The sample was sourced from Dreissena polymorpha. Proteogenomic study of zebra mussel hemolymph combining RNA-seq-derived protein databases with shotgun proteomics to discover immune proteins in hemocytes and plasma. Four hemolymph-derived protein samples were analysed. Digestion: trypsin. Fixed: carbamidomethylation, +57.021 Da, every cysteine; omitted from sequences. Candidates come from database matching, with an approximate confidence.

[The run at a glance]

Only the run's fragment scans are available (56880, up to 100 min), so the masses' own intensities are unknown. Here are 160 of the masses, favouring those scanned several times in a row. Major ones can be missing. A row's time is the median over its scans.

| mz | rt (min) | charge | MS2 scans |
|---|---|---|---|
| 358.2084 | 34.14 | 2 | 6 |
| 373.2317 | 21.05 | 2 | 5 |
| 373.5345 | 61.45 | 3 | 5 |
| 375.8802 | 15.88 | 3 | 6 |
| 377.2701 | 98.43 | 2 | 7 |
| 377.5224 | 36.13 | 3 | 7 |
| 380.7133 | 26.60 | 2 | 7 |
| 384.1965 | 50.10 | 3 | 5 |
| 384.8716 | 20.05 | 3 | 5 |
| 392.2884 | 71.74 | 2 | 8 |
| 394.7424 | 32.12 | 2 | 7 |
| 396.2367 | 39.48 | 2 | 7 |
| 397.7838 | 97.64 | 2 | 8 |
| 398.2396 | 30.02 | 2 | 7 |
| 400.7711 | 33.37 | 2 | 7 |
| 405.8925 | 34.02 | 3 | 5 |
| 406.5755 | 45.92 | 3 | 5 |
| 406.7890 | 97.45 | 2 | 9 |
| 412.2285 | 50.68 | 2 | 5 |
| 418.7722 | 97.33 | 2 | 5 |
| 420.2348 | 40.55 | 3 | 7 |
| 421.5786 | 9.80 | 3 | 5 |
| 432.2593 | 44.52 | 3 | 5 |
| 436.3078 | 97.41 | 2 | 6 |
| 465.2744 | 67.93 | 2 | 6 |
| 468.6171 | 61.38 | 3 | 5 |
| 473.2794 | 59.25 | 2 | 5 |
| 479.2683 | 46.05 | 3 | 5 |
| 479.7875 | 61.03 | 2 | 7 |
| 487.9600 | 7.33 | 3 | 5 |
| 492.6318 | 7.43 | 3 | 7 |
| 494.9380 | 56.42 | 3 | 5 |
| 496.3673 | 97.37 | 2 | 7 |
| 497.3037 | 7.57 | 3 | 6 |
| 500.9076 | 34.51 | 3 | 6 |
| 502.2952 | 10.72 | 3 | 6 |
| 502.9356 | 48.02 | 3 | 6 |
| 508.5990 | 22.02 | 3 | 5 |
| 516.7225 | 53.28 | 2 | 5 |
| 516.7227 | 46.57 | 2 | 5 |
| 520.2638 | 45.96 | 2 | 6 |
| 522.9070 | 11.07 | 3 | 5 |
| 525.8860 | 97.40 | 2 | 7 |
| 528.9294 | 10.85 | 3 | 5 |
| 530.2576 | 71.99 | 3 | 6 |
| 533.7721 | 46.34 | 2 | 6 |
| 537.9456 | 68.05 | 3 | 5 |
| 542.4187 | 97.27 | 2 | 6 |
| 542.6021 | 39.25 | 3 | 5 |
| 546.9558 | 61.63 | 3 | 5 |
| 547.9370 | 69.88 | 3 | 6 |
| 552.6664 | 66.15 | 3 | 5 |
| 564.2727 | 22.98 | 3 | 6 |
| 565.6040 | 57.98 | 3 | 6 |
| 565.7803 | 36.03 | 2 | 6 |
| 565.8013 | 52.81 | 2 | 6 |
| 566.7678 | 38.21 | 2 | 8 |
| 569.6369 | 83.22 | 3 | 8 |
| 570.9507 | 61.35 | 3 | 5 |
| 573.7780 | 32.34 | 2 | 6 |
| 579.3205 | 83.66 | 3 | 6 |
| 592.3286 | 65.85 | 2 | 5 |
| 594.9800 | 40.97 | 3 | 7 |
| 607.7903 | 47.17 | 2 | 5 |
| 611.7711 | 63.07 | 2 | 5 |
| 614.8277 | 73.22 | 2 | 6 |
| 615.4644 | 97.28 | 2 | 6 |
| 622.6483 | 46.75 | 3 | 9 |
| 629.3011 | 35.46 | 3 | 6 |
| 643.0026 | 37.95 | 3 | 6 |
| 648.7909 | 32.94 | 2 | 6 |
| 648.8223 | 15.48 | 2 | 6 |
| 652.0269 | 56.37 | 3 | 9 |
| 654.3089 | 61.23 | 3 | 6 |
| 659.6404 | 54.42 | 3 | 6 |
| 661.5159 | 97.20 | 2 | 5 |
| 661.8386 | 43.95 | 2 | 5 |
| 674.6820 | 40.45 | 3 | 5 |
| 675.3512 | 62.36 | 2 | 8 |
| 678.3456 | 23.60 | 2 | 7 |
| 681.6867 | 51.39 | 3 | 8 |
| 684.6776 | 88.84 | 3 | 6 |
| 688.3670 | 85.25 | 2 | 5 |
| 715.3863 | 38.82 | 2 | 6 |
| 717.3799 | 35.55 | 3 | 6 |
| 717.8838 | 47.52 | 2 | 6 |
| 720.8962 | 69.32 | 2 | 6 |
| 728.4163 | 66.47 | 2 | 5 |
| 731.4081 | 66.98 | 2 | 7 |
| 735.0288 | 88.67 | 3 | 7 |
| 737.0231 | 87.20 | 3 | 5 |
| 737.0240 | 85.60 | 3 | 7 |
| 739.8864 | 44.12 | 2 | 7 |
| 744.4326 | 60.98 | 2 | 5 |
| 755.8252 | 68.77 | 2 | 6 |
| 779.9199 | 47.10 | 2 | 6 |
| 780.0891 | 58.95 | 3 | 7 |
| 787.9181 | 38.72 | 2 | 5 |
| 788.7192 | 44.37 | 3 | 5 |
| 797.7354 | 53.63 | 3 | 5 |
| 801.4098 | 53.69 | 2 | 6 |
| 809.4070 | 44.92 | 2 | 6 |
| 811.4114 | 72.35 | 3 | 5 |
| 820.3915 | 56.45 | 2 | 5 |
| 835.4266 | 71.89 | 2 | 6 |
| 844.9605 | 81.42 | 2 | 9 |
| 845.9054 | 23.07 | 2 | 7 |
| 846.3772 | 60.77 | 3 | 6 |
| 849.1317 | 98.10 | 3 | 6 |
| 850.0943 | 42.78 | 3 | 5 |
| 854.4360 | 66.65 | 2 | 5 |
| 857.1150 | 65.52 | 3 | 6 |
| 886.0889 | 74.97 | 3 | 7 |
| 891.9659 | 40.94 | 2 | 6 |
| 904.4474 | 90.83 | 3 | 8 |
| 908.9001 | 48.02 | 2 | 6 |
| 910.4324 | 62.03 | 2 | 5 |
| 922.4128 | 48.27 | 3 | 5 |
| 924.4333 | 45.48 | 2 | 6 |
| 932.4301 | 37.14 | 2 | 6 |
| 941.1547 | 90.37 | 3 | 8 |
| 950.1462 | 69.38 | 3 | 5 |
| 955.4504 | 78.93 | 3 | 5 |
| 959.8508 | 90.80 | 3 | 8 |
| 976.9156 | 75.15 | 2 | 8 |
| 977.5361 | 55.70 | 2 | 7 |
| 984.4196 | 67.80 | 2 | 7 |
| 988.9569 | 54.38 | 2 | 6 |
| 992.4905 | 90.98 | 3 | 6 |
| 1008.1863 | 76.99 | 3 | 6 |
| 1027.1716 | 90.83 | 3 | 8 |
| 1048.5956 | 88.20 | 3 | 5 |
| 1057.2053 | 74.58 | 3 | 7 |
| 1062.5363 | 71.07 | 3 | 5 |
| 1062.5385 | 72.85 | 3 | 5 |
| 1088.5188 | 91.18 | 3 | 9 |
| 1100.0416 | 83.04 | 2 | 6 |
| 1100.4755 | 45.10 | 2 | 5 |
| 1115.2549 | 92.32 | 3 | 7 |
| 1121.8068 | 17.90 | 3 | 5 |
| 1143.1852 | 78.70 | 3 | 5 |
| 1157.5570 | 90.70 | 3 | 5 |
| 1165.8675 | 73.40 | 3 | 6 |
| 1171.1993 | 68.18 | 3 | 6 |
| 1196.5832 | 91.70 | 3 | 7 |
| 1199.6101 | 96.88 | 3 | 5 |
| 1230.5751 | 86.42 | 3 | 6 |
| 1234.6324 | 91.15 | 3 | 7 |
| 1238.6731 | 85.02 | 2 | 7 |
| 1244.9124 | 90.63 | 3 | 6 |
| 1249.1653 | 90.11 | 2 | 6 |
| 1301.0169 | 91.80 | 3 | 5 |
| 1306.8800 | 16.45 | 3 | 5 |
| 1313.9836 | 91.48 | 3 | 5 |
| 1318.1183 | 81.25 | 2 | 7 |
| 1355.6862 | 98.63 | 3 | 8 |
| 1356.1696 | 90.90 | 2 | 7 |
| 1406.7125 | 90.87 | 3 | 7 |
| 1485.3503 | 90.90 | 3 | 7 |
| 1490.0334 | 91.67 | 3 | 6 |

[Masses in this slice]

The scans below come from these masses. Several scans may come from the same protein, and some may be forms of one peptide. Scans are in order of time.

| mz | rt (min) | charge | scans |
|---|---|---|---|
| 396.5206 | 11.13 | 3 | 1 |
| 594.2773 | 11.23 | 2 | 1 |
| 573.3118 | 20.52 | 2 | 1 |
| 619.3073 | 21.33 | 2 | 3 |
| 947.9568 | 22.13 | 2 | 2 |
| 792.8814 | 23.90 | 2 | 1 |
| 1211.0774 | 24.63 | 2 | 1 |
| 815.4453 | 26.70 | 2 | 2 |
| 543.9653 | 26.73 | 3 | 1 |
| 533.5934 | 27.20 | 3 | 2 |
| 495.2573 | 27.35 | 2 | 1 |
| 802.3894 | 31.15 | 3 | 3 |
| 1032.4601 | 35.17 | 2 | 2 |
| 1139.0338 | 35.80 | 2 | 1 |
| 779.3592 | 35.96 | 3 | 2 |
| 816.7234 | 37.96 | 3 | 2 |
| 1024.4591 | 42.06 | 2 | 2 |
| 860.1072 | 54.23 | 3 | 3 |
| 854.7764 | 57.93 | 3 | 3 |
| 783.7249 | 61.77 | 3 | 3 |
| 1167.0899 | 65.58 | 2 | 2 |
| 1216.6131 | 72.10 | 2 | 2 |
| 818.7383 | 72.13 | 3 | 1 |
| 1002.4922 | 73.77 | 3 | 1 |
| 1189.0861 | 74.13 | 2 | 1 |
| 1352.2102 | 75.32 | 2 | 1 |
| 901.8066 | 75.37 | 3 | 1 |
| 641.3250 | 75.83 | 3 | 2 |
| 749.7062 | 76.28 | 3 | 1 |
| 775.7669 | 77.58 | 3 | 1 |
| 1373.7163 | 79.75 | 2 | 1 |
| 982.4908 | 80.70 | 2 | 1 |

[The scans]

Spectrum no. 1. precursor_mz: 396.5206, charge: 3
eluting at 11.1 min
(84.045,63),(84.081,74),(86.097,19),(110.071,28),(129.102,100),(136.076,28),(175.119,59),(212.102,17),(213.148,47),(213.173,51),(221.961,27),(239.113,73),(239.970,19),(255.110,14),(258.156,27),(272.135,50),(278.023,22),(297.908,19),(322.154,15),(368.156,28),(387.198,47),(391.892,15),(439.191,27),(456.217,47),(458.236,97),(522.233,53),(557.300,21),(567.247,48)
Putative peptide: THEAQVAEM(ox)R
Conf.: 99%
From: Myosin motor domain-containing protein (DPMN_026642, A0A9D4RDQ0)
Matched peaks: 175.119 -> y1; 322.154 -> y2; 522.233 -> y4; 239.113 -> b2; 368.156 -> b3; 439.191 -> b4; 567.247 -> b5; 258.156 -> y2-CH4SO; 387.198 -> y3-CH4SO; 458.236 -> y4-CH4SO; 557.300 -> y5-CH4SO; 84.045 -> Imm-E-H2O; 110.071 -> Imm-H

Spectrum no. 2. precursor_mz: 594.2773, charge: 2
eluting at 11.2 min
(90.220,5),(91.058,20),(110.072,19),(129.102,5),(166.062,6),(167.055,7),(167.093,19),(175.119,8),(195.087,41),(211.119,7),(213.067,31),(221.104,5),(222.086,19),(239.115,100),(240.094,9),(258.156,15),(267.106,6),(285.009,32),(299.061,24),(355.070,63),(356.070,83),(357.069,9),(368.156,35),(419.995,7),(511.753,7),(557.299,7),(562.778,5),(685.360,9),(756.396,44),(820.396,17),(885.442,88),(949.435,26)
The same neutral mass as scan 1, in a different charge state and at about the same time. Shared peaks include scan 1's b2, b3 and y1.
Putative peptide: THEAQVAEM(ox)R
Conf.: 90%
From: Myosin motor domain-containing protein (DPMN_026642, A0A9D4RDQ0)
Matched peaks: 175.119 -> y1; 820.396 -> y7; 949.435 -> y8; 239.115 -> b2; 368.156 -> b3; 258.156 -> y2-CH4SO; 557.299 -> y5-CH4SO; 685.360 -> y6-CH4SO; 756.396 -> y7-CH4SO; 885.442 -> y8-CH4SO; 221.104 -> b2-H2O; 211.119 -> a2; 110.072 -> Imm-H

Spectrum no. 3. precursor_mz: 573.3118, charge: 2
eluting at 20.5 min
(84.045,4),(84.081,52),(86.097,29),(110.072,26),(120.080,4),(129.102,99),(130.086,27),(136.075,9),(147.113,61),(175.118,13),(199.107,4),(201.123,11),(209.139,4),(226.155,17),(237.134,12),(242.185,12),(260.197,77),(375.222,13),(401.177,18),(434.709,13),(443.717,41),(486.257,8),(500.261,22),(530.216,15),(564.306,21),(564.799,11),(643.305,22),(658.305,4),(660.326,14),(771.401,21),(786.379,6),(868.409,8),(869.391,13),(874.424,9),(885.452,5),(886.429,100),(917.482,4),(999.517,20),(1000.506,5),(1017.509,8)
Putative peptide: REDELKDLK
Conf.: 99%
From: Myosin motor domain-containing protein (DPMN_026642, A0A9D4RDQ0)
Matched peaks: 147.113 -> y1; 260.197 -> y2; 375.222 -> y3; 401.177 -> b3; 530.216 -> b4; 643.305 -> b5; 771.401 -> b6; 886.429 -> b7; 443.717 -> b7++; 999.517 -> b8; 500.261 -> b8++; 129.102 -> y1-H2O; 130.086 -> y1-NH3; 242.185 -> y2-H2O; 486.257 -> y8-H2O++; 868.409 -> b7-H2O; 434.709 -> b7-H2O++; 564.306 -> p-H2O++; 564.799 -> p-NH3++; 84.045 -> Imm-E-H2O; 84.081 -> Imm-K-NH3; 86.097 -> Imm-L/I

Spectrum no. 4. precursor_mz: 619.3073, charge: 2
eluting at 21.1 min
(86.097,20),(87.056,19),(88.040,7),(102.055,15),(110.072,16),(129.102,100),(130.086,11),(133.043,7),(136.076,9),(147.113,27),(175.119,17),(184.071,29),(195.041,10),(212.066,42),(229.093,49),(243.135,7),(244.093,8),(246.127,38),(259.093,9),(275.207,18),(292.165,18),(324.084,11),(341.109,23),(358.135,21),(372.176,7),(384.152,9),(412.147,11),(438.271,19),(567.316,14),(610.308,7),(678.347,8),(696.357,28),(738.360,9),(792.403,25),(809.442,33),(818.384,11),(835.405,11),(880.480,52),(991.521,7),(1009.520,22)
Putative peptide: NNEALEEYKK
Conf.: 99%
From: Myosin motor domain-containing protein (DPMN_026642, A0A9D4RDQ0)
Matched peaks: 147.113 -> y1; 275.207 -> y2; 438.271 -> y3; 567.316 -> y4; 696.357 -> y5; 809.442 -> y6; 880.480 -> y7; 1009.520 -> y8; 229.093 -> b2; 358.135 -> b3; 129.102 -> y1-H2O; 130.086 -> y1-NH3; 678.347 -> y5-H2O; 212.066 -> b2-NH3; 341.109 -> b3-NH3; 412.147 -> b4-NH3; 87.056 -> a1; 243.135 -> int. LE; 244.093 -> int. NE; 259.093 -> int. EE; 292.165 -> int. YK; 372.176 -> int. LEE; 86.097 -> Imm-L/I; 102.055 -> Imm-E; 136.076 -> Imm-Y

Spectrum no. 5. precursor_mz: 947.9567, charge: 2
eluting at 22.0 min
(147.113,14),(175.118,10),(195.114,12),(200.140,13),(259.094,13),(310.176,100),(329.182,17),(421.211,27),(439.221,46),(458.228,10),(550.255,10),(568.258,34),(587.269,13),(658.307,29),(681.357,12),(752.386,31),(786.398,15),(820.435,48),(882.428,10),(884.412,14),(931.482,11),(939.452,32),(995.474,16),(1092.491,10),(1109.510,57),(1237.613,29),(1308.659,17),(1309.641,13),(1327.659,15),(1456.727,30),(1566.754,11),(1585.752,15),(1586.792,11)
Putative peptide: KAEEEAKNNEALEEYK
Conf.: 99%
From: Myosin motor domain-containing protein (DPMN_026642, A0A9D4RDQ0)
Matched peaks: 147.113 -> y1; 310.176 -> y2; 439.221 -> y3; 568.258 -> y4; 681.357 -> y5; 752.386 -> y6; 995.474 -> y8; 1109.510 -> y9; 1237.613 -> y10; 1308.659 -> y11; 1566.754 -> y13; 200.140 -> b2; 329.182 -> b3; 458.228 -> b4; 587.269 -> b5; 658.307 -> b6; 786.398 -> b7; 1327.659 -> b12; 1585.752 -> b14; 421.211 -> y3-H2O; 550.255 -> y4-H2O; 1092.491 -> y9-NH3; 882.428 -> b8-H2O; 1309.641 -> b12-H2O; 939.452 -> p-NH3++; 259.094 -> int. EE

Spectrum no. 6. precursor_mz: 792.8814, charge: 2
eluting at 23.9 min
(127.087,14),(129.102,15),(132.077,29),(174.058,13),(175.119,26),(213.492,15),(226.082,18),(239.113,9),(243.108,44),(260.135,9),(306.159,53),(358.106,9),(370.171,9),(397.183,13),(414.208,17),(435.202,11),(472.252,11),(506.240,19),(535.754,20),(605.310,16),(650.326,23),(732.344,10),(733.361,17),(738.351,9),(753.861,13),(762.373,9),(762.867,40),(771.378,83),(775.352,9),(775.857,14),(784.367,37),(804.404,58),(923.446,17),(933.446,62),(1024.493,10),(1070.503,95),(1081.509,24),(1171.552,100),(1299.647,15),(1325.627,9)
Putative peptide: NQK(carb)THEAQVAEMR
Conf.: 90%
From: Myosin motor domain-containing protein (DPMN_026642, A0A9D4RDQ0)
Matched peaks: 175.119 -> y1; 306.159 -> y2; 435.202 -> y3; 506.240 -> y4; 605.310 -> y5; 733.361 -> y6; 804.404 -> y7; 933.446 -> y8; 1070.503 -> y9; 535.754 -> y9++; 1171.552 -> y10; 243.108 -> b2; 414.208 -> b3; 1325.627 -> y11-NH3; 226.082 -> b2-NH3; 397.183 -> b3-NH3; 784.367 -> p-NH3++; 239.113 -> int. TH

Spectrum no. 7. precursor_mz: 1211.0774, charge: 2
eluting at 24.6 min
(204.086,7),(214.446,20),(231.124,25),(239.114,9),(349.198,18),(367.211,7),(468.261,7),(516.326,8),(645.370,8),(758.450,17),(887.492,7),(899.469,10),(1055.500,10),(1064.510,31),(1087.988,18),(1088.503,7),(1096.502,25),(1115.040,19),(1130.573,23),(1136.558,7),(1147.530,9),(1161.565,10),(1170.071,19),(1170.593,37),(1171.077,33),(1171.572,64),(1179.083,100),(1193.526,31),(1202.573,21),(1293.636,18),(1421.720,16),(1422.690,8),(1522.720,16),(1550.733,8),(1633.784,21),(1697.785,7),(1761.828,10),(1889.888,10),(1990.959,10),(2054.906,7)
Putative peptide: TKHTQQM(ox)EQYNEELENVRK
Conf.: 99%
From: Myosin motor domain-containing protein (DPMN_026642, A0A9D4RDQ0)
Matched peaks: 516.326 -> y4; 645.370 -> y5; 758.450 -> y6; 887.492 -> y7; 1130.573 -> y9; 1293.636 -> y10; 1421.720 -> y11; 1550.733 -> y12; 1697.785 -> y13; 2054.906 -> y16; 1096.502 -> y17++; 367.211 -> b3; 468.261 -> b4; 1633.784 -> y13-CH4SO; 1761.828 -> y14-CH4SO; 1889.888 -> y15-CH4SO; 1064.510 -> y17-CH4SO++; 1087.988 -> y17-NH3++; 349.198 -> b3-H2O; 1202.573 -> p-NH3++

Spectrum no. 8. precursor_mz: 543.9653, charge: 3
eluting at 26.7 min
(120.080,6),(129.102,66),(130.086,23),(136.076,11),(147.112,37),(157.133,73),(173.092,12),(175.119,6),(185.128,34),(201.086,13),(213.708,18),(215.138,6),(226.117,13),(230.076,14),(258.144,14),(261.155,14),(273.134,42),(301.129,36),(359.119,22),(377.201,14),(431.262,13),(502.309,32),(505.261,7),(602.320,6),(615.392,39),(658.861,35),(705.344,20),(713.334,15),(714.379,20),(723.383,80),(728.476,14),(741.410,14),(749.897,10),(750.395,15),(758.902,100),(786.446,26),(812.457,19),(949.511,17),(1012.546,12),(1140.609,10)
Putative peptide: LAEIDRVKAEQTEK
Conf.: 99%
From: Myosin motor domain-containing protein (DPMN_026642, A0A9D4RDQ0)
Matched peaks: 147.112 -> y1; 377.201 -> y3; 505.261 -> y4; 705.344 -> y6; 602.320 -> y10++; 658.861 -> y11++; 723.383 -> y12++; 758.902 -> y13++; 185.128 -> b2; 129.102 -> y1-H2O; 130.086 -> y1-NH3; 258.144 -> y2-H2O; 714.379 -> y12-H2O++; 749.897 -> y13-H2O++; 750.395 -> y13-NH3++; 157.133 -> a2; 173.092 -> int. AE-CO; 201.086 -> int. AE
Probably mixed in: HYGGLQGLNK, 2+, precursor 543.79. Ions: 261.155 -> y2; 301.129 -> b2; 431.262 -> y4; 713.334 -> b7; 786.446 -> y8; 949.511 -> y9

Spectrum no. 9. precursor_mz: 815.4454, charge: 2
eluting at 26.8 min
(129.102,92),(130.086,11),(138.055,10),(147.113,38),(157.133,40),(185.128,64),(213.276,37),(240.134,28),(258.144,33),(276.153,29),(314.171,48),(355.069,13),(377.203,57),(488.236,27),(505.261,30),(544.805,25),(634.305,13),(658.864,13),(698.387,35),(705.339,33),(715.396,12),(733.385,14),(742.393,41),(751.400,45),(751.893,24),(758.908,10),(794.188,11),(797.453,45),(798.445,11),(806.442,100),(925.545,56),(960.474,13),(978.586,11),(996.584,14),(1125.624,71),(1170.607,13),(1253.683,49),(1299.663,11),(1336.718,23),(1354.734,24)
Same neutral mass as scan 8, in a different charge state and at about the same time. Recurring here: scan 8's b2, y1, y3, y4, y6, y11++ and y13++.
Putative peptide: LAEIDRVKAEQTEK
Conf.: 99%
From: Myosin motor domain-containing protein (DPMN_026642, A0A9D4RDQ0)
Matched peaks: 147.113 -> y1; 276.153 -> y2; 377.203 -> y3; 505.261 -> y4; 634.305 -> y5; 705.339 -> y6; 544.805 -> y9++; 658.864 -> y11++; 758.908 -> y13++; 185.128 -> b2; 314.171 -> b3; 698.387 -> b6; 797.453 -> b7; 925.545 -> b8; 996.584 -> b9; 1125.624 -> b10; 1253.683 -> b11; 1354.734 -> b12; 742.393 -> b13++; 129.102 -> y1-H2O; 130.086 -> y1-NH3; 258.144 -> y2-H2O; 488.236 -> y4-NH3; 1336.718 -> b12-H2O; 733.385 -> b13-H2O++; 157.133 -> a2; 806.442 -> p-H2O++

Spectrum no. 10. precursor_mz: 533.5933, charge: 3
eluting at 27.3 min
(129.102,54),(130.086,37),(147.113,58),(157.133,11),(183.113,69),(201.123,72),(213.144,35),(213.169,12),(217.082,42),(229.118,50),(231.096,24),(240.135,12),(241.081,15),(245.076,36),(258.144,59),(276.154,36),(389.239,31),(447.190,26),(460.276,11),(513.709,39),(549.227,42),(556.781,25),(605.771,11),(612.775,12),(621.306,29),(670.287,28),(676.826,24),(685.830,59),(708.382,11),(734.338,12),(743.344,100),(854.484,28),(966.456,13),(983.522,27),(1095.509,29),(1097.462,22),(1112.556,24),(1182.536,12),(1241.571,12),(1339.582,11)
Putative peptide: LDEEEETRHALEK
Conf.: 99%
From: Myosin motor domain-containing protein (DPMN_026642, A0A9D4RDQ0)
Matched peaks: 147.113 -> y1; 276.154 -> y2; 389.239 -> y3; 460.276 -> y4; 854.484 -> y7; 983.522 -> y8; 1112.556 -> y9; 556.781 -> y9++; 621.306 -> y10++; 685.830 -> y11++; 743.344 -> y12++; 229.118 -> b2; 605.771 -> b10++; 129.102 -> y1-H2O; 130.086 -> y1-NH3; 258.144 -> y2-H2O; 676.826 -> y11-H2O++; 734.338 -> y12-H2O++; 201.123 -> a2; 217.082 -> int. DE-CO; 231.096 -> int. ET; 245.076 -> int. DE

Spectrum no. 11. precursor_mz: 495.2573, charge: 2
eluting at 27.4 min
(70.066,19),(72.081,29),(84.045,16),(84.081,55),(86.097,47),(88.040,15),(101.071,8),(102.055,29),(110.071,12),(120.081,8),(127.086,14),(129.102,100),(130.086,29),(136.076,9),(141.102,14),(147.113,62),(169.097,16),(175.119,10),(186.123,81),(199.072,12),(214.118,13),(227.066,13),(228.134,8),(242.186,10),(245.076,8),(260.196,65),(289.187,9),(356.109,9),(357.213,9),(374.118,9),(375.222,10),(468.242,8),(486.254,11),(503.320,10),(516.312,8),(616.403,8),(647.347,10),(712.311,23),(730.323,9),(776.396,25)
Against scan 3, the neutral mass is about 156.11 Da lighter. The peaks in common include that scan's y1, y2 and y3. Moved by the same mass: scan 3's b7 to 730.323 (b6 here).
Putative peptide: EDELKDLK
Conf.: 90%
From: Myosin motor domain-containing protein (DPMN_026642, A0A9D4RDQ0)
Matched peaks: 147.113 -> y1; 260.196 -> y2; 375.222 -> y3; 503.320 -> y4; 616.403 -> y5; 245.076 -> b2; 374.118 -> b3; 730.323 -> b6; 129.102 -> y1-H2O; 130.086 -> y1-NH3; 242.186 -> y2-H2O; 357.213 -> y3-H2O; 227.066 -> b2-H2O; 356.109 -> b3-H2O; 712.311 -> b6-H2O; 102.055 -> a1; 486.254 -> p-H2O++; 84.045 -> Imm-E-H2O; 84.081 -> Imm-K-NH3; 86.097 -> Imm-L/I; 88.040 -> Imm-D

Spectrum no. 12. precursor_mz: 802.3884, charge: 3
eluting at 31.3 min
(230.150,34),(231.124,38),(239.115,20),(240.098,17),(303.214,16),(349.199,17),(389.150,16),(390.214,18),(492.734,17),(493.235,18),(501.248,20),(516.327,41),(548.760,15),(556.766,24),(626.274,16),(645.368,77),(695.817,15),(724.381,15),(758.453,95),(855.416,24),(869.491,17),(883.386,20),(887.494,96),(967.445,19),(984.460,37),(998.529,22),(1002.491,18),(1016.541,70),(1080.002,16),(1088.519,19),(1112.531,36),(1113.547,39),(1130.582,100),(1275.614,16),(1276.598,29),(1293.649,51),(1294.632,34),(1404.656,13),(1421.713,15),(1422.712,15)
Relative to scan 7, the neutral mass is about 16.00 Da lighter. Shared peaks include that scan's y4, y5, y6, y7, y9, y10 and y11. Shifted by that mass, divided by the ion's charge: that scan's y17++ to 1088.519.
Putative peptide: TKHTQQMEQYNEELENVRK
Conf.: 99%
From: Myosin motor domain-containing protein (DPMN_026642, A0A9D4RDQ0)
Matched peaks: 303.214 -> y2; 516.327 -> y4; 645.368 -> y5; 758.453 -> y6; 887.494 -> y7; 1016.541 -> y8; 1130.582 -> y9; 1293.649 -> y10; 1421.713 -> y11; 1088.519 -> y17++; 230.150 -> b2; 724.381 -> b6; 855.416 -> b7; 984.460 -> b8; 492.734 -> b8++; 556.766 -> b9++; 869.491 -> y7-H2O; 998.529 -> y8-H2O; 1113.547 -> y9-NH3; 1080.002 -> y17-NH3++; 349.199 -> b3-H2O; 239.115 -> int. HT; 389.150 -> int. QME; 493.235 -> b8++ iso1; 1422.712 -> y11 iso1

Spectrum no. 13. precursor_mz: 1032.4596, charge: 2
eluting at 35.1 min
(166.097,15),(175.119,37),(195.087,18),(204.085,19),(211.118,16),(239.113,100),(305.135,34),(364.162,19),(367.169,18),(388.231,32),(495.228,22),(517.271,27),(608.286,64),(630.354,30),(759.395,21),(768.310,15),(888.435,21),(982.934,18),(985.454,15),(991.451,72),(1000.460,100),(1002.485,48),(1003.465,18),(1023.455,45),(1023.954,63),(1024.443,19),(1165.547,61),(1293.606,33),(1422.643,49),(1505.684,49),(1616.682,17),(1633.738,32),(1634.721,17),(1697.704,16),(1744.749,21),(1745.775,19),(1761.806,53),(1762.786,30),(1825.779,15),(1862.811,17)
Putative peptide: HTQQM(ox)EQYNEELENVR
Conf.: 99%
From: Myosin motor domain-containing protein (DPMN_026642, A0A9D4RDQ0)
Matched peaks: 175.119 -> y1; 388.231 -> y3; 517.271 -> y4; 630.354 -> y5; 759.395 -> y6; 888.435 -> y7; 1002.485 -> y8; 1165.547 -> y9; 1293.606 -> y10; 1422.643 -> y11; 1825.779 -> y14; 239.113 -> b2; 367.169 -> b3; 495.228 -> b4; 985.454 -> y8-NH3; 1505.684 -> y12-CH4SO; 1633.738 -> y13-CH4SO; 1761.806 -> y14-CH4SO; 211.118 -> a2; 1000.460 -> p-CH4SO++; 1023.455 -> p-H2O++; 1023.954 -> p-NH3++

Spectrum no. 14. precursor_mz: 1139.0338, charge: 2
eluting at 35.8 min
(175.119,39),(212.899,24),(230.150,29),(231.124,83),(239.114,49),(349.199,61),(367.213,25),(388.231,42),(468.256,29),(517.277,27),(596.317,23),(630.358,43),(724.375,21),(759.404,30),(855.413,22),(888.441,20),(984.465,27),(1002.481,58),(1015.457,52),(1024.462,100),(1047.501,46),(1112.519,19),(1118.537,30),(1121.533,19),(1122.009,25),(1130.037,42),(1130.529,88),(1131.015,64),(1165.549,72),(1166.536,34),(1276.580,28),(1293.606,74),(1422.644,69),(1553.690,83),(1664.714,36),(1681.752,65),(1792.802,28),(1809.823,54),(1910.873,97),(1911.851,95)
Compared with scan 12, the neutral mass is about 128.09 Da lighter. Shared peaks include that scan's b2, b6, b7 and b8. Moved by the same mass: scan 12's y2 to 175.119 (y1 here), y4 to 388.231 (y3 here), y5 to 517.277 (y4 here), y6 to 630.358 (y5 here), y7 to 759.404 (y6 here).
Putative peptide: TKHTQQMEQYNEELENVR
Conf.: 99%
From: Myosin motor domain-containing protein (DPMN_026642, A0A9D4RDQ0)
Matched peaks: 175.119 -> y1; 388.231 -> y3; 517.277 -> y4; 630.358 -> y5; 759.404 -> y6; 888.441 -> y7; 1002.481 -> y8; 1165.549 -> y9; 1293.606 -> y10; 1422.644 -> y11; 1553.690 -> y12; 1681.752 -> y13; 1809.823 -> y14; 1910.873 -> y15; 1024.462 -> y16++; 230.150 -> b2; 367.213 -> b3; 468.256 -> b4; 596.317 -> b5; 724.375 -> b6; 855.413 -> b7; 984.465 -> b8; 1112.519 -> b9; 1276.580 -> y10-NH3; 1664.714 -> y13-NH3; 1792.802 -> y14-NH3; 1015.457 -> y16-H2O++; 349.199 -> b3-H2O; 1130.037 -> p-H2O++; 1130.529 -> p-NH3++; 239.114 -> int. HT

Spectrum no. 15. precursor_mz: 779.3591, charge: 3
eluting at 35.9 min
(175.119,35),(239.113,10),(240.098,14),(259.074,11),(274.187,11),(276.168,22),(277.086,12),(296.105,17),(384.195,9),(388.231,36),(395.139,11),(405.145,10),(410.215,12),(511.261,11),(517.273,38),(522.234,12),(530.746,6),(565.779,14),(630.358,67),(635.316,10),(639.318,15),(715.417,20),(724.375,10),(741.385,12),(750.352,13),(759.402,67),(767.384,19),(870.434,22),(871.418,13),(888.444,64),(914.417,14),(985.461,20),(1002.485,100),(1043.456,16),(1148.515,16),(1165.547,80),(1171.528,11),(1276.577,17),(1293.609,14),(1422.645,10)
Compared with scan 14, the neutral mass is about 59.00 Da heavier. Recurring here: that scan's y4, y5, y6, y7, y8, y9, y10 and y11. Moved by the same mass: scan 14's b7 to 914.417, b8 to 1043.456, b9 to 1171.528.
Putative peptide: TK(carb)HTQQM(ox)EQYNEELENVR
Conf.: 90%
From: Myosin motor domain-containing protein (DPMN_026642, A0A9D4RDQ0)
Matched peaks: 175.119 -> y1; 274.187 -> y2; 388.231 -> y3; 517.273 -> y4; 630.358 -> y5; 759.402 -> y6; 888.444 -> y7; 1002.485 -> y8; 1165.547 -> y9; 1293.609 -> y10; 1422.645 -> y11; 410.215 -> b3; 511.261 -> b4; 639.318 -> b5; 767.384 -> b6; 384.195 -> b6++; 914.417 -> b7; 1043.456 -> b8; 522.234 -> b8++; 1171.528 -> b9; 741.385 -> y6-H2O; 870.434 -> y7-H2O; 871.418 -> y7-NH3; 985.461 -> y8-NH3; 1148.515 -> y9-NH3; 1276.577 -> y10-NH3; 750.352 -> b6-NH3; 239.113 -> int. HT; 259.074 -> int. M(ox)E-H2O; 277.086 -> int. M(ox)E; 405.145 -> int. QM(ox)E

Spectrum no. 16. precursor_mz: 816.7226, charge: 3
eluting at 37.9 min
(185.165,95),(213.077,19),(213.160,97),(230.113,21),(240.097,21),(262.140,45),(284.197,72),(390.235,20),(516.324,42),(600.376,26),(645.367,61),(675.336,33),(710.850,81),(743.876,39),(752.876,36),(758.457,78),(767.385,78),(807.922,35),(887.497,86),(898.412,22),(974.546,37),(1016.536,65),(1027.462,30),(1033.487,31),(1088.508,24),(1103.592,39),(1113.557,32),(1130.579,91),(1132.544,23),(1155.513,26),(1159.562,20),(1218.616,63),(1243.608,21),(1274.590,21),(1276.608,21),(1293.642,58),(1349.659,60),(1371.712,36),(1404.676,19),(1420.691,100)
Compared with scan 12, this peptide measures about 43.00 Da heavier. The peaks in common include scan 12's y4, y5, y6, y7, y8, y9, y10 and y17++. Moved by the same mass: that scan's b6 to 767.385, b7 to 898.412, b8 to 1027.462.
Putative peptide: TK(carb)HTQQMEQYNEELENVRK
Conf.: 90%
From: Myosin motor domain-containing protein (DPMN_026642, A0A9D4RDQ0)
Matched peaks: 516.324 -> y4; 645.367 -> y5; 758.457 -> y6; 887.497 -> y7; 1016.536 -> y8; 1130.579 -> y9; 1293.642 -> y10; 1088.508 -> y17++; 767.385 -> b6; 898.412 -> b7; 1027.462 -> b8; 1155.513 -> b9; 1113.557 -> y9-NH3; 1276.608 -> y10-NH3; 1404.676 -> y11-NH3; 230.113 -> int. TQ

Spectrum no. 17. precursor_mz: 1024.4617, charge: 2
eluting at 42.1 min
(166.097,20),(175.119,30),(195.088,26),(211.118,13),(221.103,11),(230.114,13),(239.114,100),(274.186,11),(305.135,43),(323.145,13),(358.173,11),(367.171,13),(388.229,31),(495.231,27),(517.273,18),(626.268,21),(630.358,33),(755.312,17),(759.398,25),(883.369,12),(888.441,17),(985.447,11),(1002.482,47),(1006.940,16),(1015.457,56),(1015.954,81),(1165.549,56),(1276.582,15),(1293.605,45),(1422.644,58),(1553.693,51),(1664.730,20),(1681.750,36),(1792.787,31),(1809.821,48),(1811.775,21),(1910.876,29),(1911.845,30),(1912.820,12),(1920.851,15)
Against scan 13, this peptide measures about 16.00 Da lighter. The peaks in common include scan 13's y4, y5, y6, y7, y8, y9, y10 and y11. Shifted by that mass: that scan's y14 to 1809.821.
Putative peptide: HTQQMEQYNEELENVR
Conf.: 99%
From: Myosin motor domain-containing protein (DPMN_026642, A0A9D4RDQ0)
Matched peaks: 175.119 -> y1; 274.186 -> y2; 388.229 -> y3; 517.273 -> y4; 630.358 -> y5; 759.398 -> y6; 888.441 -> y7; 1002.482 -> y8; 1165.549 -> y9; 1293.605 -> y10; 1422.644 -> y11; 1553.693 -> y12; 1681.750 -> y13; 1809.821 -> y14; 1910.876 -> y15; 239.114 -> b2; 367.171 -> b3; 495.231 -> b4; 626.268 -> b5; 755.312 -> b6; 883.369 -> b7; 985.447 -> y8-NH3; 1276.582 -> y10-NH3; 1664.730 -> y13-NH3; 1792.787 -> y14-NH3; 221.103 -> b2-H2O; 211.118 -> a2; 1015.457 -> p-H2O++; 1015.954 -> p-NH3++; 230.114 -> int. TQ; 358.173 -> int. TQQ

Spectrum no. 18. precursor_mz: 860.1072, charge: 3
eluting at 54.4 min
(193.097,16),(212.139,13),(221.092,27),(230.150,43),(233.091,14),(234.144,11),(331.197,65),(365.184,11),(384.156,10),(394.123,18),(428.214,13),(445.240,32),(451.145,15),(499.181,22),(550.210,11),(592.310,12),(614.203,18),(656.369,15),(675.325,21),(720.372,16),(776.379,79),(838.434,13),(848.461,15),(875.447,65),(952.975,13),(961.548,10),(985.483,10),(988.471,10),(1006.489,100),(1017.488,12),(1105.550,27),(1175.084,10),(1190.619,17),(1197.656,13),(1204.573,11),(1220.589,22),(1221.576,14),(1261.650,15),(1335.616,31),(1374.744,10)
Putative peptide: TKTTLEAENTDLANDLKQVQM(ox)AK
Conf.: 99%
From: Myosin motor domain-containing protein (DPMN_026642, A0A9D4RDQ0)
Matched peaks: 365.184 -> y3; 592.310 -> y5; 720.372 -> y6; 848.461 -> y7; 961.548 -> y8; 1190.619 -> y10; 1261.650 -> y11; 1374.744 -> y12; 952.975 -> y17++; 1017.488 -> y18++; 1175.084 -> y21++; 230.150 -> b2; 331.197 -> b3; 1204.573 -> b11; 1197.656 -> y11-CH4SO; 212.139 -> b2-H2O; 656.369 -> b6-H2O; 985.483 -> b18-NH3++
Probably mixed in: YGYDDVMVTTENPSK, 2+, precursor 859.88. Ions: 221.092 -> b2; 234.144 -> y2; 384.156 -> b3; 445.240 -> y4; 499.181 -> b4; 675.325 -> y6; 776.379 -> y7; 875.447 -> y8; 1006.489 -> y9; 1105.550 -> y10; 1220.589 -> y11; 1335.616 -> y12

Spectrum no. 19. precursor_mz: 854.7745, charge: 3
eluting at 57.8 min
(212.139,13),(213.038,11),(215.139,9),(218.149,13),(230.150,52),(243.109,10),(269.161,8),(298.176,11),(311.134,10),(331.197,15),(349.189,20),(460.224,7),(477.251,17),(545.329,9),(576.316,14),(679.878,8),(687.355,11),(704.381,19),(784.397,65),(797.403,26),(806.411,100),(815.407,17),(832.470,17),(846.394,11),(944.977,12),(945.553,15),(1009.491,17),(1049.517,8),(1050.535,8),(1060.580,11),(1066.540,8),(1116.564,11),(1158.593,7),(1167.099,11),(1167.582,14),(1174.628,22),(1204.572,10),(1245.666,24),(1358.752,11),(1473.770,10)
Against scan 18, the neutral mass is about 16.00 Da lighter. Shared peaks include scan 18's b2, b3 and b11. Moved by the same mass: that scan's y3 to 349.189, y5 to 576.316, y6 to 704.381, y7 to 832.470, y8 to 945.553.
Putative peptide: TKTTLEAENTDLANDLKQVQMAK
Conf.: 99%
From: Myosin motor domain-containing protein (DPMN_026642, A0A9D4RDQ0)
Matched peaks: 218.149 -> y2; 349.189 -> y3; 477.251 -> y4; 576.316 -> y5; 704.381 -> y6; 832.470 -> y7; 945.553 -> y8; 1060.580 -> y9; 1174.628 -> y10; 1245.666 -> y11; 1358.752 -> y12; 679.878 -> y12++; 1473.770 -> y13; 944.977 -> y17++; 1009.491 -> y18++; 1116.564 -> y20++; 1167.099 -> y21++; 230.150 -> b2; 331.197 -> b3; 545.329 -> b5; 1204.572 -> b11; 460.224 -> y4-NH3; 687.355 -> y6-NH3; 212.139 -> b2-H2O; 215.139 -> int. TL

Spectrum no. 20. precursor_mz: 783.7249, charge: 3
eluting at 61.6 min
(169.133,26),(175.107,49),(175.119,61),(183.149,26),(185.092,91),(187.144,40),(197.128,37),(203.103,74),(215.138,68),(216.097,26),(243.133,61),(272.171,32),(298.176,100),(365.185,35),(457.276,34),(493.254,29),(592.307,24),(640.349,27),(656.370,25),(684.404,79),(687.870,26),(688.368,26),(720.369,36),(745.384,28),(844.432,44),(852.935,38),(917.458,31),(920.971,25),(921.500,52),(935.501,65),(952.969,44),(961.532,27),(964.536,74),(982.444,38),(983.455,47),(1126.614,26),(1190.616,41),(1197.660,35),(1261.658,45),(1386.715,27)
Compared with scan 18, the neutral mass is about 229.15 Da lighter. Shared peaks include that scan's y3, y5, y6, y8, y10, y11 and y17++.
Putative peptide: TTLEAENTDLANDLKQVQM(ox)AK
Conf.: 99%
From: Myosin motor domain-containing protein (DPMN_026642, A0A9D4RDQ0)
Matched peaks: 365.185 -> y3; 592.307 -> y5; 720.369 -> y6; 961.532 -> y8; 1190.616 -> y10; 1261.658 -> y11; 687.870 -> y12++; 745.384 -> y13++; 852.935 -> y15++; 917.458 -> y16++; 952.969 -> y17++; 203.103 -> b2; 656.370 -> y6-CH4SO; 1126.614 -> y10-CH4SO; 1197.660 -> y11-CH4SO; 844.432 -> y15-NH3++; 920.971 -> y17-CH4SO++; 185.092 -> b2-H2O; 298.176 -> b3-H2O; 175.107 -> a2; 187.144 -> int. TL-CO; 197.128 -> int. TL-H2O; 215.138 -> int. TL; 216.097 -> int. NT; 243.133 -> int. LE; 688.368 -> y12++ iso1

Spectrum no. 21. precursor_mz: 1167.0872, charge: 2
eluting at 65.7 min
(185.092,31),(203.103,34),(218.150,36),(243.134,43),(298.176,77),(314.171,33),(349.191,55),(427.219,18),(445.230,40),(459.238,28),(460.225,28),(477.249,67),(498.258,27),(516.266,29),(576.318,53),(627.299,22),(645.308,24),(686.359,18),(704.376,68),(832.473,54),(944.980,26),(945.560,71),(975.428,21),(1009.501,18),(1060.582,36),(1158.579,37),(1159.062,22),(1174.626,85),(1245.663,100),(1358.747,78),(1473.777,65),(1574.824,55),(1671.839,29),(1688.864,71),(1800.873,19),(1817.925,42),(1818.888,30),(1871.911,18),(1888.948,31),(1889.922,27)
Against scan 20, the neutral mass is about 15.99 Da lighter. Recurring here: scan 20's b2. Moved by the same mass: scan 20's y3 to 349.191, y5 to 576.318, y6 to 704.376, y8 to 945.560, y10 to 1174.626.
Putative peptide: TTLEAENTDLANDLKQVQMAK
Conf.: 99%
From: Myosin motor domain-containing protein (DPMN_026642, A0A9D4RDQ0)
Matched peaks: 218.150 -> y2; 349.191 -> y3; 477.249 -> y4; 576.318 -> y5; 704.376 -> y6; 832.473 -> y7; 945.560 -> y8; 1060.582 -> y9; 1174.626 -> y10; 1245.663 -> y11; 1358.747 -> y12; 1473.777 -> y13; 1574.824 -> y14; 1688.864 -> y15; 1888.948 -> y17; 944.980 -> y17++; 1009.501 -> y18++; 203.103 -> b2; 445.230 -> b4; 516.266 -> b5; 645.308 -> b6; 975.428 -> b9; 459.238 -> y4-H2O; 460.225 -> y4-NH3; 1671.839 -> y15-NH3; 1800.873 -> y16-NH3; 1871.911 -> y17-NH3; 185.092 -> b2-H2O; 298.176 -> b3-H2O; 427.219 -> b4-H2O; 498.258 -> b5-H2O; 627.299 -> b6-H2O; 1158.579 -> p-NH3++; 243.134 -> int. LE; 314.171 -> int. LEA

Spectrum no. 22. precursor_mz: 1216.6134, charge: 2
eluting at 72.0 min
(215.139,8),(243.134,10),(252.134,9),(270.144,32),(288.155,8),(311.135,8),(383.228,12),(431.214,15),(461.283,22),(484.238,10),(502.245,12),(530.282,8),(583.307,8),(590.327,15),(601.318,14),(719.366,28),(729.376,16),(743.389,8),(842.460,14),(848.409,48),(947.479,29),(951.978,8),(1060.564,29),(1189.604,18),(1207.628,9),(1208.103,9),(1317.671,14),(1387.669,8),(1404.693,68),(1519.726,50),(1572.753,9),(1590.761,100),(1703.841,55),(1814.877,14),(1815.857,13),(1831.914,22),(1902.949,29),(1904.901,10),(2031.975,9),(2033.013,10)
Putative peptide: VSTLEAQLADSQELVEEETRGK
Conf.: 99%
From: Myosin motor domain-containing protein (DPMN_026642, A0A9D4RDQ0)
Matched peaks: 461.283 -> y4; 590.327 -> y5; 719.366 -> y6; 848.409 -> y7; 947.479 -> y8; 1060.564 -> y9; 1189.604 -> y10; 1317.671 -> y11; 1404.693 -> y12; 1519.726 -> y13; 1590.761 -> y14; 1703.841 -> y15; 1831.914 -> y16; 1902.949 -> y17; 951.978 -> y17++; 2031.975 -> y18; 288.155 -> b3; 530.282 -> b5; 601.318 -> b6; 729.376 -> b7; 842.460 -> b8; 1387.669 -> y12-NH3; 1572.753 -> y14-H2O; 1814.877 -> y16-NH3; 270.144 -> b3-H2O; 383.228 -> b4-H2O; 583.307 -> b6-H2O; 1208.103 -> p-NH3++; 215.139 -> int. TL; 243.134 -> int. LE; 431.214 -> int. STLE

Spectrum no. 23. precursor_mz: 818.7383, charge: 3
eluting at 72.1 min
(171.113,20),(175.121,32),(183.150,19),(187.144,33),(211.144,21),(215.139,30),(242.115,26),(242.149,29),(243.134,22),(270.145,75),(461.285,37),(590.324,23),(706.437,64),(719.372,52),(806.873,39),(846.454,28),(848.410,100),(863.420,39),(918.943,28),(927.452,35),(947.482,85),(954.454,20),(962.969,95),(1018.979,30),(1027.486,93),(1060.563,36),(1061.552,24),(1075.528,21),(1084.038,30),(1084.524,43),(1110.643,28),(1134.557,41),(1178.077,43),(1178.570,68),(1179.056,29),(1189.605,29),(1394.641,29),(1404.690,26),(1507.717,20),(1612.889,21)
Against scan 22, the neutral mass is about 21.98 Da heavier. Recurring here: that scan's y4, y5, y6, y7, y8, y9, y10 and y12. Moved by the same mass, divided by the ion's charge: that scan's y17++ to 962.969.
Putative peptide: VSTLEAQLADSQELVEEETRGK, carrying a sodium ion in place of a proton (+21.982 Da) at an undetermined site
Conf.: 90%
From: Myosin motor domain-containing protein (DPMN_026642, A0A9D4RDQ0)
Matched peaks: 461.285 -> y4; 590.324 -> y5; 719.372 -> y6; 848.410 -> y7; 947.482 -> y8; 1060.563 -> y9; 1189.605 -> y10; 1404.690 -> y12; 806.873 -> y14++; 863.420 -> y15++; 927.452 -> y16++; 962.969 -> y17++; 1027.486 -> y18++; 1084.038 -> y19++; 1134.557 -> y20++; 1178.077 -> y21++; 1394.641 -> b13; 1507.717 -> b14; 918.943 -> y16-NH3++; 954.454 -> y17-NH3++; 1018.979 -> y18-NH3++; 1075.528 -> y19-NH3++; 270.145 -> b3-H2O; 187.144 -> int. TL-CO; 215.139 -> int. TL; 242.149 -> int. QL; 243.134 -> int. LE; 1178.570 -> y21++ iso1

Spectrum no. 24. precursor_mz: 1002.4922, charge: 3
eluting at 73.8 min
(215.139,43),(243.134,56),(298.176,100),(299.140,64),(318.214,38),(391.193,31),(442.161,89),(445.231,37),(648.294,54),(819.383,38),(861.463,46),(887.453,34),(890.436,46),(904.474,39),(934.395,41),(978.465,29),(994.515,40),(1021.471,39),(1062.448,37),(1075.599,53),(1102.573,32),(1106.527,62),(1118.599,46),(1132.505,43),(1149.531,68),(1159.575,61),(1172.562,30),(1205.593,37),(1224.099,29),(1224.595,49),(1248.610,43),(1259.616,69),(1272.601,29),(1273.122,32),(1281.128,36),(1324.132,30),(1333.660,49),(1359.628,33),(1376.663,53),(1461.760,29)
Putative peptide: none found

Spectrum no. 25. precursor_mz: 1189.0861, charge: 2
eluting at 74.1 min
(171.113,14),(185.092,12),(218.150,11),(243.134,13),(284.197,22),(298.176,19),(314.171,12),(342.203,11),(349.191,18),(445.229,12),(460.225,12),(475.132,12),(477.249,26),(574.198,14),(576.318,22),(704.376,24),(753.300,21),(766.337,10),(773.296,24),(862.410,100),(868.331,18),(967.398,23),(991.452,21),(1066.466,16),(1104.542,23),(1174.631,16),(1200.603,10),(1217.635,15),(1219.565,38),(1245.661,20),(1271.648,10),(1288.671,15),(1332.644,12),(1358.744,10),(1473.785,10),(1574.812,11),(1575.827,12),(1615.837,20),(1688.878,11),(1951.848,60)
Putative peptide: TTLEAENTDLANDLKQVQM(ox)AK(fo)
Conf.: 15%
Other contenders: TTLEAENTDLANDLK(fo)QVQM(ox)AK [15%]
From: Myosin motor domain-containing protein (DPMN_026642, A0A9D4RDQ0), if the peptide is right
Matched peaks (first sequence): 445.229 -> b4; 1200.603 -> y10-H2O; 1271.648 -> y11-H2O; 185.092 -> b2-H2O; 298.176 -> b3-H2O

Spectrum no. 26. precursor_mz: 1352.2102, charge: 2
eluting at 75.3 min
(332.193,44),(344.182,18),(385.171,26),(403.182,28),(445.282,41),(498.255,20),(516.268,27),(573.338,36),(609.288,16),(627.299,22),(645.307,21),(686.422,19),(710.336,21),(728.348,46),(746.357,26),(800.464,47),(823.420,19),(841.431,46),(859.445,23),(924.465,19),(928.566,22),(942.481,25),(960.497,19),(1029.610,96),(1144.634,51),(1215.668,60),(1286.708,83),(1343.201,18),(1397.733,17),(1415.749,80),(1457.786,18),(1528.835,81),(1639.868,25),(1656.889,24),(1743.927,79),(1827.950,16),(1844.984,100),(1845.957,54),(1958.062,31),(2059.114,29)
Putative peptide: ATTELETLTSQLEAADTKNIQLGQK
Conf.: 99%
From: Myosin motor domain-containing protein (DPMN_026642, A0A9D4RDQ0)
Matched peaks: 332.193 -> y3; 445.282 -> y4; 573.338 -> y5; 686.422 -> y6; 800.464 -> y7; 928.566 -> y8; 1029.610 -> y9; 1144.634 -> y10; 1215.668 -> y11; 1286.708 -> y12; 1415.749 -> y13; 1528.835 -> y14; 1656.889 -> y15; 1743.927 -> y16; 1844.984 -> y17; 1958.062 -> y18; 2059.114 -> y19; 403.182 -> b4; 516.268 -> b5; 645.307 -> b6; 746.357 -> b7; 859.445 -> b8; 960.497 -> b9; 1397.733 -> y13-H2O; 1639.868 -> y15-NH3; 1827.950 -> y17-NH3; 385.171 -> b4-H2O; 498.255 -> b5-H2O; 627.299 -> b6-H2O; 728.348 -> b7-H2O; 841.431 -> b8-H2O; 942.481 -> b9-H2O; 1343.201 -> p-H2O++; 344.182 -> int. TEL

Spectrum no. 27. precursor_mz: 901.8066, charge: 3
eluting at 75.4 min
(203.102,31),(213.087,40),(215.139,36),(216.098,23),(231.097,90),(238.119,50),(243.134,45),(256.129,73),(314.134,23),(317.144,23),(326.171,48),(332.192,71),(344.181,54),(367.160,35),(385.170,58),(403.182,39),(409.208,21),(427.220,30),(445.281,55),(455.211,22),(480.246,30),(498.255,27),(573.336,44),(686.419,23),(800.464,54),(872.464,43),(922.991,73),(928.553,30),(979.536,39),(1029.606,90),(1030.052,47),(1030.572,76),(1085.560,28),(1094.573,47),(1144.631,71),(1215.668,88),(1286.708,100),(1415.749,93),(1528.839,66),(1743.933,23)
The same neutral mass as scan 26, in a different charge state and at about the same time. Recurring here: scan 26's y8, y9, y10, y11, y12, y13, y14 and y16.
Putative peptide: ATTELETLTSQLEAADTKNIQLGQK
Conf.: 99%
From: Myosin motor domain-containing protein (DPMN_026642, A0A9D4RDQ0)
Matched peaks: 332.192 -> y3; 445.281 -> y4; 573.336 -> y5; 686.419 -> y6; 800.464 -> y7; 928.553 -> y8; 1029.606 -> y9; 1144.631 -> y10; 1215.668 -> y11; 1286.708 -> y12; 1415.749 -> y13; 1528.839 -> y14; 1743.933 -> y16; 872.464 -> y16++; 922.991 -> y17++; 979.536 -> y18++; 1030.052 -> y19++; 1094.573 -> y20++; 403.182 -> b4; 1085.560 -> y20-H2O++; 256.129 -> b3-H2O; 385.170 -> b4-H2O; 498.255 -> b5-H2O; 203.102 -> int. TT; 213.087 -> int. TE-H2O; 215.139 -> int. TL; 216.098 -> int. SQ; 231.097 -> int. TE; 243.134 -> int. EL; 317.144 -> int. TSQ; 326.171 -> int. TEL-H2O; 344.181 -> int. TEL

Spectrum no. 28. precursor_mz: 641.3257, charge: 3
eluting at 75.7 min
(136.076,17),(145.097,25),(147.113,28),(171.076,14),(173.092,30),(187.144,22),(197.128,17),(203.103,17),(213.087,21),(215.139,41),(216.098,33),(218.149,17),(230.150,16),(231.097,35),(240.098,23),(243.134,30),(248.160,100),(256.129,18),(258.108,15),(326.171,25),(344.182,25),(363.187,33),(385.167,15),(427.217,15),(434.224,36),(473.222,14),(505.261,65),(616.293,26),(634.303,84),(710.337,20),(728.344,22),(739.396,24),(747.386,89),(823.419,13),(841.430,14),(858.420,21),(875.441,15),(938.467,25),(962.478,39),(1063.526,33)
Relative to scan 27, this peptide measures about 781.44 Da lighter. Moved by the same mass: scan 27's y8 to 147.113 (y1 here), y9 to 248.160 (y2 here), y10 to 363.187 (y3 here), y11 to 434.224 (y4 here), y12 to 505.261 (y5 here).
Putative peptide: ATTELETLTSQLEAADTK
Conf.: 99%
From: Myosin motor domain-containing protein (DPMN_026642, A0A9D4RDQ0)
Matched peaks: 147.113 -> y1; 248.160 -> y2; 363.187 -> y3; 434.224 -> y4; 505.261 -> y5; 634.303 -> y6; 747.386 -> y7; 875.441 -> y8; 962.478 -> y9; 1063.526 -> y10; 173.092 -> b2; 230.150 -> y2-H2O; 616.293 -> y6-H2O; 858.420 -> y8-NH3; 256.129 -> b3-H2O; 385.167 -> b4-H2O; 728.344 -> b7-H2O; 841.430 -> b8-H2O; 145.097 -> a2; 187.144 -> int. TL-CO; 197.128 -> int. TL-H2O; 203.103 -> int. TT; 213.087 -> int. TE-H2O; 215.139 -> int. TL; 216.098 -> int. SQ; 231.097 -> int. TE; 243.134 -> int. EL; 258.108 -> int. AAD; 326.171 -> int. TEL-H2O; 344.182 -> int. TEL; 473.222 -> int. TELE

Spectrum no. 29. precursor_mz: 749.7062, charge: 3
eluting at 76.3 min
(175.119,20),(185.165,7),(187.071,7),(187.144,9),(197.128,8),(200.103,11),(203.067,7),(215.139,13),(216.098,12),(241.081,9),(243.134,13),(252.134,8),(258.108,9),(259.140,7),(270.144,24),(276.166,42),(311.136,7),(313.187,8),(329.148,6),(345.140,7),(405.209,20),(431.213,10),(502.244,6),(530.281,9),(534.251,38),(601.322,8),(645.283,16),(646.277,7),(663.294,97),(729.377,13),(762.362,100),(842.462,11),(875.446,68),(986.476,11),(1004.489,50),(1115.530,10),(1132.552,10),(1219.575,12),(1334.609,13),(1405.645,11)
Relative to scan 22, this peptide measures about 185.12 Da lighter. Shared peaks include scan 22's b5, b6, b7 and b8. Shifted by that mass: scan 22's y4 to 276.166 (y2 here), y5 to 405.209 (y3 here), y6 to 534.251 (y4 here), y7 to 663.294 (y5 here), y8 to 762.362 (y6 here).
Putative peptide: VSTLEAQLADSQELVEEETR
Conf.: 99%
From: Myosin motor domain-containing protein (DPMN_026642, A0A9D4RDQ0)
Matched peaks: 175.119 -> y1; 276.166 -> y2; 405.209 -> y3; 534.251 -> y4; 663.294 -> y5; 762.362 -> y6; 875.446 -> y7; 1004.489 -> y8; 1132.552 -> y9; 1219.575 -> y10; 1334.609 -> y11; 1405.645 -> y12; 530.281 -> b5; 601.322 -> b6; 729.377 -> b7; 842.462 -> b8; 259.140 -> y2-NH3; 645.283 -> y5-H2O; 986.476 -> y8-H2O; 1115.530 -> y9-NH3; 270.144 -> b3-H2O; 187.071 -> int. AD; 187.144 -> int. TL-CO; 197.128 -> int. TL-H2O; 200.103 -> int. AQ; 203.067 -> int. DS; 215.139 -> int. TL; 216.098 -> int. SQ; 243.134 -> int. LE; 258.108 -> int. QE; 311.136 -> int. EAQ-H2O; 313.187 -> int. AQL; 329.148 -> int. EAQ; 345.140 -> int. SQE; 431.213 -> int. STLE

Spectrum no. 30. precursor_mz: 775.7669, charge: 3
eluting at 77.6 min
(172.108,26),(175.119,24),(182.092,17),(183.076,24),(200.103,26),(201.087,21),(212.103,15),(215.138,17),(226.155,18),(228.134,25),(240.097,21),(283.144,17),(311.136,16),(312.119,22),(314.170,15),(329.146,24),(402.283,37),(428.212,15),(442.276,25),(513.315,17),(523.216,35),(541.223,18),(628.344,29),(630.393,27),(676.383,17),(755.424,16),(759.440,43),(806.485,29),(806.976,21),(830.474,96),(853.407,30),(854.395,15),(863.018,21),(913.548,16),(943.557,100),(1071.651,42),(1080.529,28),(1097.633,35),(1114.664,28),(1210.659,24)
Putative peptide: unknown

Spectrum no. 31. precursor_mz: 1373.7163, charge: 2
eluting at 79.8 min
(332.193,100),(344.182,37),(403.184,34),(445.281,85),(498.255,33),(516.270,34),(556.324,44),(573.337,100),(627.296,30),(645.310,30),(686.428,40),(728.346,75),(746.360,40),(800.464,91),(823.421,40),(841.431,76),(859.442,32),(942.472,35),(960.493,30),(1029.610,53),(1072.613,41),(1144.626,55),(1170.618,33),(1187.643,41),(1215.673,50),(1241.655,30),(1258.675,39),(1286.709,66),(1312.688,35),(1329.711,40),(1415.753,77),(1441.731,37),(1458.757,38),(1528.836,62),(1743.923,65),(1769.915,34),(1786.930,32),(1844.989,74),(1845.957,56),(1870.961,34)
Compared with scan 26, this peptide measures about 43.01 Da heavier. Shared peaks include scan 26's b7, b8, b9, y3, y4, y5, y6 and y7. Moved by the same mass: that scan's y9 to 1072.613, y10 to 1187.643, y11 to 1258.675, y12 to 1329.711, y13 to 1458.757.
Putative peptide: ATTELETLTSQLEAADTK(carb)NIQLGQK
Conf.: 90%
From: Myosin motor domain-containing protein (DPMN_026642, A0A9D4RDQ0)
Matched peaks: 332.193 -> y3; 445.281 -> y4; 573.337 -> y5; 686.428 -> y6; 800.464 -> y7; 1072.613 -> y9; 1187.643 -> y10; 1258.675 -> y11; 1329.711 -> y12; 1458.757 -> y13; 1786.930 -> y16; 403.184 -> b4; 516.270 -> b5; 645.310 -> b6; 746.360 -> b7; 859.442 -> b8; 960.493 -> b9; 1170.618 -> y10-NH3; 1241.655 -> y11-NH3; 1312.688 -> y12-NH3; 1441.731 -> y13-NH3; 1769.915 -> y16-NH3; 1870.961 -> y17-NH3; 498.255 -> b5-H2O; 627.296 -> b6-H2O; 728.346 -> b7-H2O; 841.431 -> b8-H2O; 942.472 -> b9-H2O; 344.182 -> int. TEL

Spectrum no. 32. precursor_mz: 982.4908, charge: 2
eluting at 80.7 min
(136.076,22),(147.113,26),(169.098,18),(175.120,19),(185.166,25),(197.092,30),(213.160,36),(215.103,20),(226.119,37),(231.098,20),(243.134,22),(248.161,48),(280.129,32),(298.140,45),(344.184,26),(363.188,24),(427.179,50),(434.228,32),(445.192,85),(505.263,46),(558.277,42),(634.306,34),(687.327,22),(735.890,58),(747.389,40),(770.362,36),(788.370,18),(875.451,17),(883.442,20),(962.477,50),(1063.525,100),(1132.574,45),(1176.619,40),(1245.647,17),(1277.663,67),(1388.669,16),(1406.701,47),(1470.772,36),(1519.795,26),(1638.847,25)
Against scan 28, this peptide measures about 42.01 Da heavier. Shared peaks include scan 28's y3, y4, y5, y6, y7, y8, y9 and y10. Shifted by that mass: scan 28's b2 to 215.103.
Putative peptide: (ac)-ATTELETLTSQLEAADTK
Conf.: 85%
From: Myosin motor domain-containing protein (DPMN_026642, A0A9D4RDQ0)
Matched peaks: 147.113 -> y1; 248.161 -> y2; 363.188 -> y3; 434.228 -> y4; 505.263 -> y5; 634.306 -> y6; 747.389 -> y7; 875.451 -> y8; 962.477 -> y9; 1063.525 -> y10; 1176.619 -> y11; 1277.663 -> y12; 1406.701 -> y13; 1519.795 -> y14; 215.103 -> b2; 445.192 -> b4; 558.277 -> b5; 687.327 -> b6; 788.370 -> b7; 197.092 -> b2-H2O; 298.140 -> b3-H2O; 427.179 -> b4-H2O; 770.362 -> b7-H2O; 883.442 -> b8-H2O; 231.098 -> int. TE; 243.134 -> int. EL; 344.184 -> int. TEL

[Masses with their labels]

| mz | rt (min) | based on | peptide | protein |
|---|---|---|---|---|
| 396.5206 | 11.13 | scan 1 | THEAQVAEM(ox)R | Myosin motor domain-containing protein (A0A9D4RDQ0) |
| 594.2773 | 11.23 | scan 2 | THEAQVAEM(ox)R | Myosin motor domain-containing protein (A0A9D4RDQ0) |
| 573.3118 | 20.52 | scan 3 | REDELKDLK | Myosin motor domain-containing protein (A0A9D4RDQ0) |
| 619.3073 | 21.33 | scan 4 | NNEALEEYKK | Myosin motor domain-containing protein (A0A9D4RDQ0) |
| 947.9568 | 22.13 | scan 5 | KAEEEAKNNEALEEYK | Myosin motor domain-containing protein (A0A9D4RDQ0) |
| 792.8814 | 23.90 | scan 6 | NQK(carb)THEAQVAEMR | Myosin motor domain-containing protein (A0A9D4RDQ0) |
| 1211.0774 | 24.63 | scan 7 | TKHTQQM(ox)EQYNEELENVRK | Myosin motor domain-containing protein (A0A9D4RDQ0) |
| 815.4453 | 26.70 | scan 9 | LAEIDRVKAEQTEK | Myosin motor domain-containing protein (A0A9D4RDQ0) |
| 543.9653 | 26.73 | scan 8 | LAEIDRVKAEQTEK | Myosin motor domain-containing protein (A0A9D4RDQ0) |
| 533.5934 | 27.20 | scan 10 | LDEEEETRHALEK | Myosin motor domain-containing protein (A0A9D4RDQ0) |
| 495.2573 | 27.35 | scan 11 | EDELKDLK | Myosin motor domain-containing protein (A0A9D4RDQ0) |
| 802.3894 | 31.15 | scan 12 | TKHTQQMEQYNEELENVRK | Myosin motor domain-containing protein (A0A9D4RDQ0) |
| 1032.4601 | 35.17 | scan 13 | HTQQM(ox)EQYNEELENVR | Myosin motor domain-containing protein (A0A9D4RDQ0) |
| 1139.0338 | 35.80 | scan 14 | TKHTQQMEQYNEELENVR | Myosin motor domain-containing protein (A0A9D4RDQ0) |
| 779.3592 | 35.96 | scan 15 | TK(carb)HTQQM(ox)EQYNEELENVR | Myosin motor domain-containing protein (A0A9D4RDQ0) |
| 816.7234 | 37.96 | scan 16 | TK(carb)HTQQMEQYNEELENVRK | Myosin motor domain-containing protein (A0A9D4RDQ0) |
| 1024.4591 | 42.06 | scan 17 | HTQQMEQYNEELENVR | Myosin motor domain-containing protein (A0A9D4RDQ0) |
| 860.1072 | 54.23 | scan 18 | TKTTLEAENTDLANDLKQVQM(ox)AK | Myosin motor domain-containing protein (A0A9D4RDQ0) |
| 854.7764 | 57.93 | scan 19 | TKTTLEAENTDLANDLKQVQMAK | Myosin motor domain-containing protein (A0A9D4RDQ0) |
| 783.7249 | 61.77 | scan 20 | TTLEAENTDLANDLKQVQM(ox)AK | Myosin motor domain-containing protein (A0A9D4RDQ0) |
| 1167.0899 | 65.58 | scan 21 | TTLEAENTDLANDLKQVQMAK | Myosin motor domain-containing protein (A0A9D4RDQ0) |
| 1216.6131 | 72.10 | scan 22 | VSTLEAQLADSQELVEEETRGK | Myosin motor domain-containing protein (A0A9D4RDQ0) |
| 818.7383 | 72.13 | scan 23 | VSTLEAQLADSQELVEEETRGK + a sodium ion in place of a proton (+21.982 Da) (site open) | Myosin motor domain-containing protein (A0A9D4RDQ0) |
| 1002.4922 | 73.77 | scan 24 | unassigned | - |
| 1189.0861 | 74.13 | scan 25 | TTLEAENTDLANDLKQVQM(ox)AK(fo) (only a guess) | Myosin motor domain-containing protein (A0A9D4RDQ0), if the peptide is right |
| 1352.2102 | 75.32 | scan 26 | ATTELETLTSQLEAADTKNIQLGQK | Myosin motor domain-containing protein (A0A9D4RDQ0) |
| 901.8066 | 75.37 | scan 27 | ATTELETLTSQLEAADTKNIQLGQK | Myosin motor domain-containing protein (A0A9D4RDQ0) |
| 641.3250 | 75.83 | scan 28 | ATTELETLTSQLEAADTK | Myosin motor domain-containing protein (A0A9D4RDQ0) |
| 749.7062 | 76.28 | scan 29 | VSTLEAQLADSQELVEEETR | Myosin motor domain-containing protein (A0A9D4RDQ0) |
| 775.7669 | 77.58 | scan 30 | unassigned | - |
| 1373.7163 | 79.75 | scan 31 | ATTELETLTSQLEAADTK(carb)NIQLGQK | Myosin motor domain-containing protein (A0A9D4RDQ0) |
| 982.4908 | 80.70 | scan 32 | (ac)-ATTELETLTSQLEAADTK | Myosin motor domain-containing protein (A0A9D4RDQ0) |

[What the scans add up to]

- Scans 1, 2, 3, 4, 5, 6, 7, 8, 9, 10, 11, 12, 13, 14, 15, 16, 17, 18, 19, 20, 21, 22, 23, 26, 27, 28, 29, 31 and 32: 17 peptides of Myosin motor domain-containing protein (DPMN_026642, A0A9D4RDQ0). These scans cover residues 1065-1073, 1079-1110, 1118-1140, 1161-1174, 1178-1224, 1245-1257 and 1272-1288 of its 1856 residues. Scan 25 may belong here too.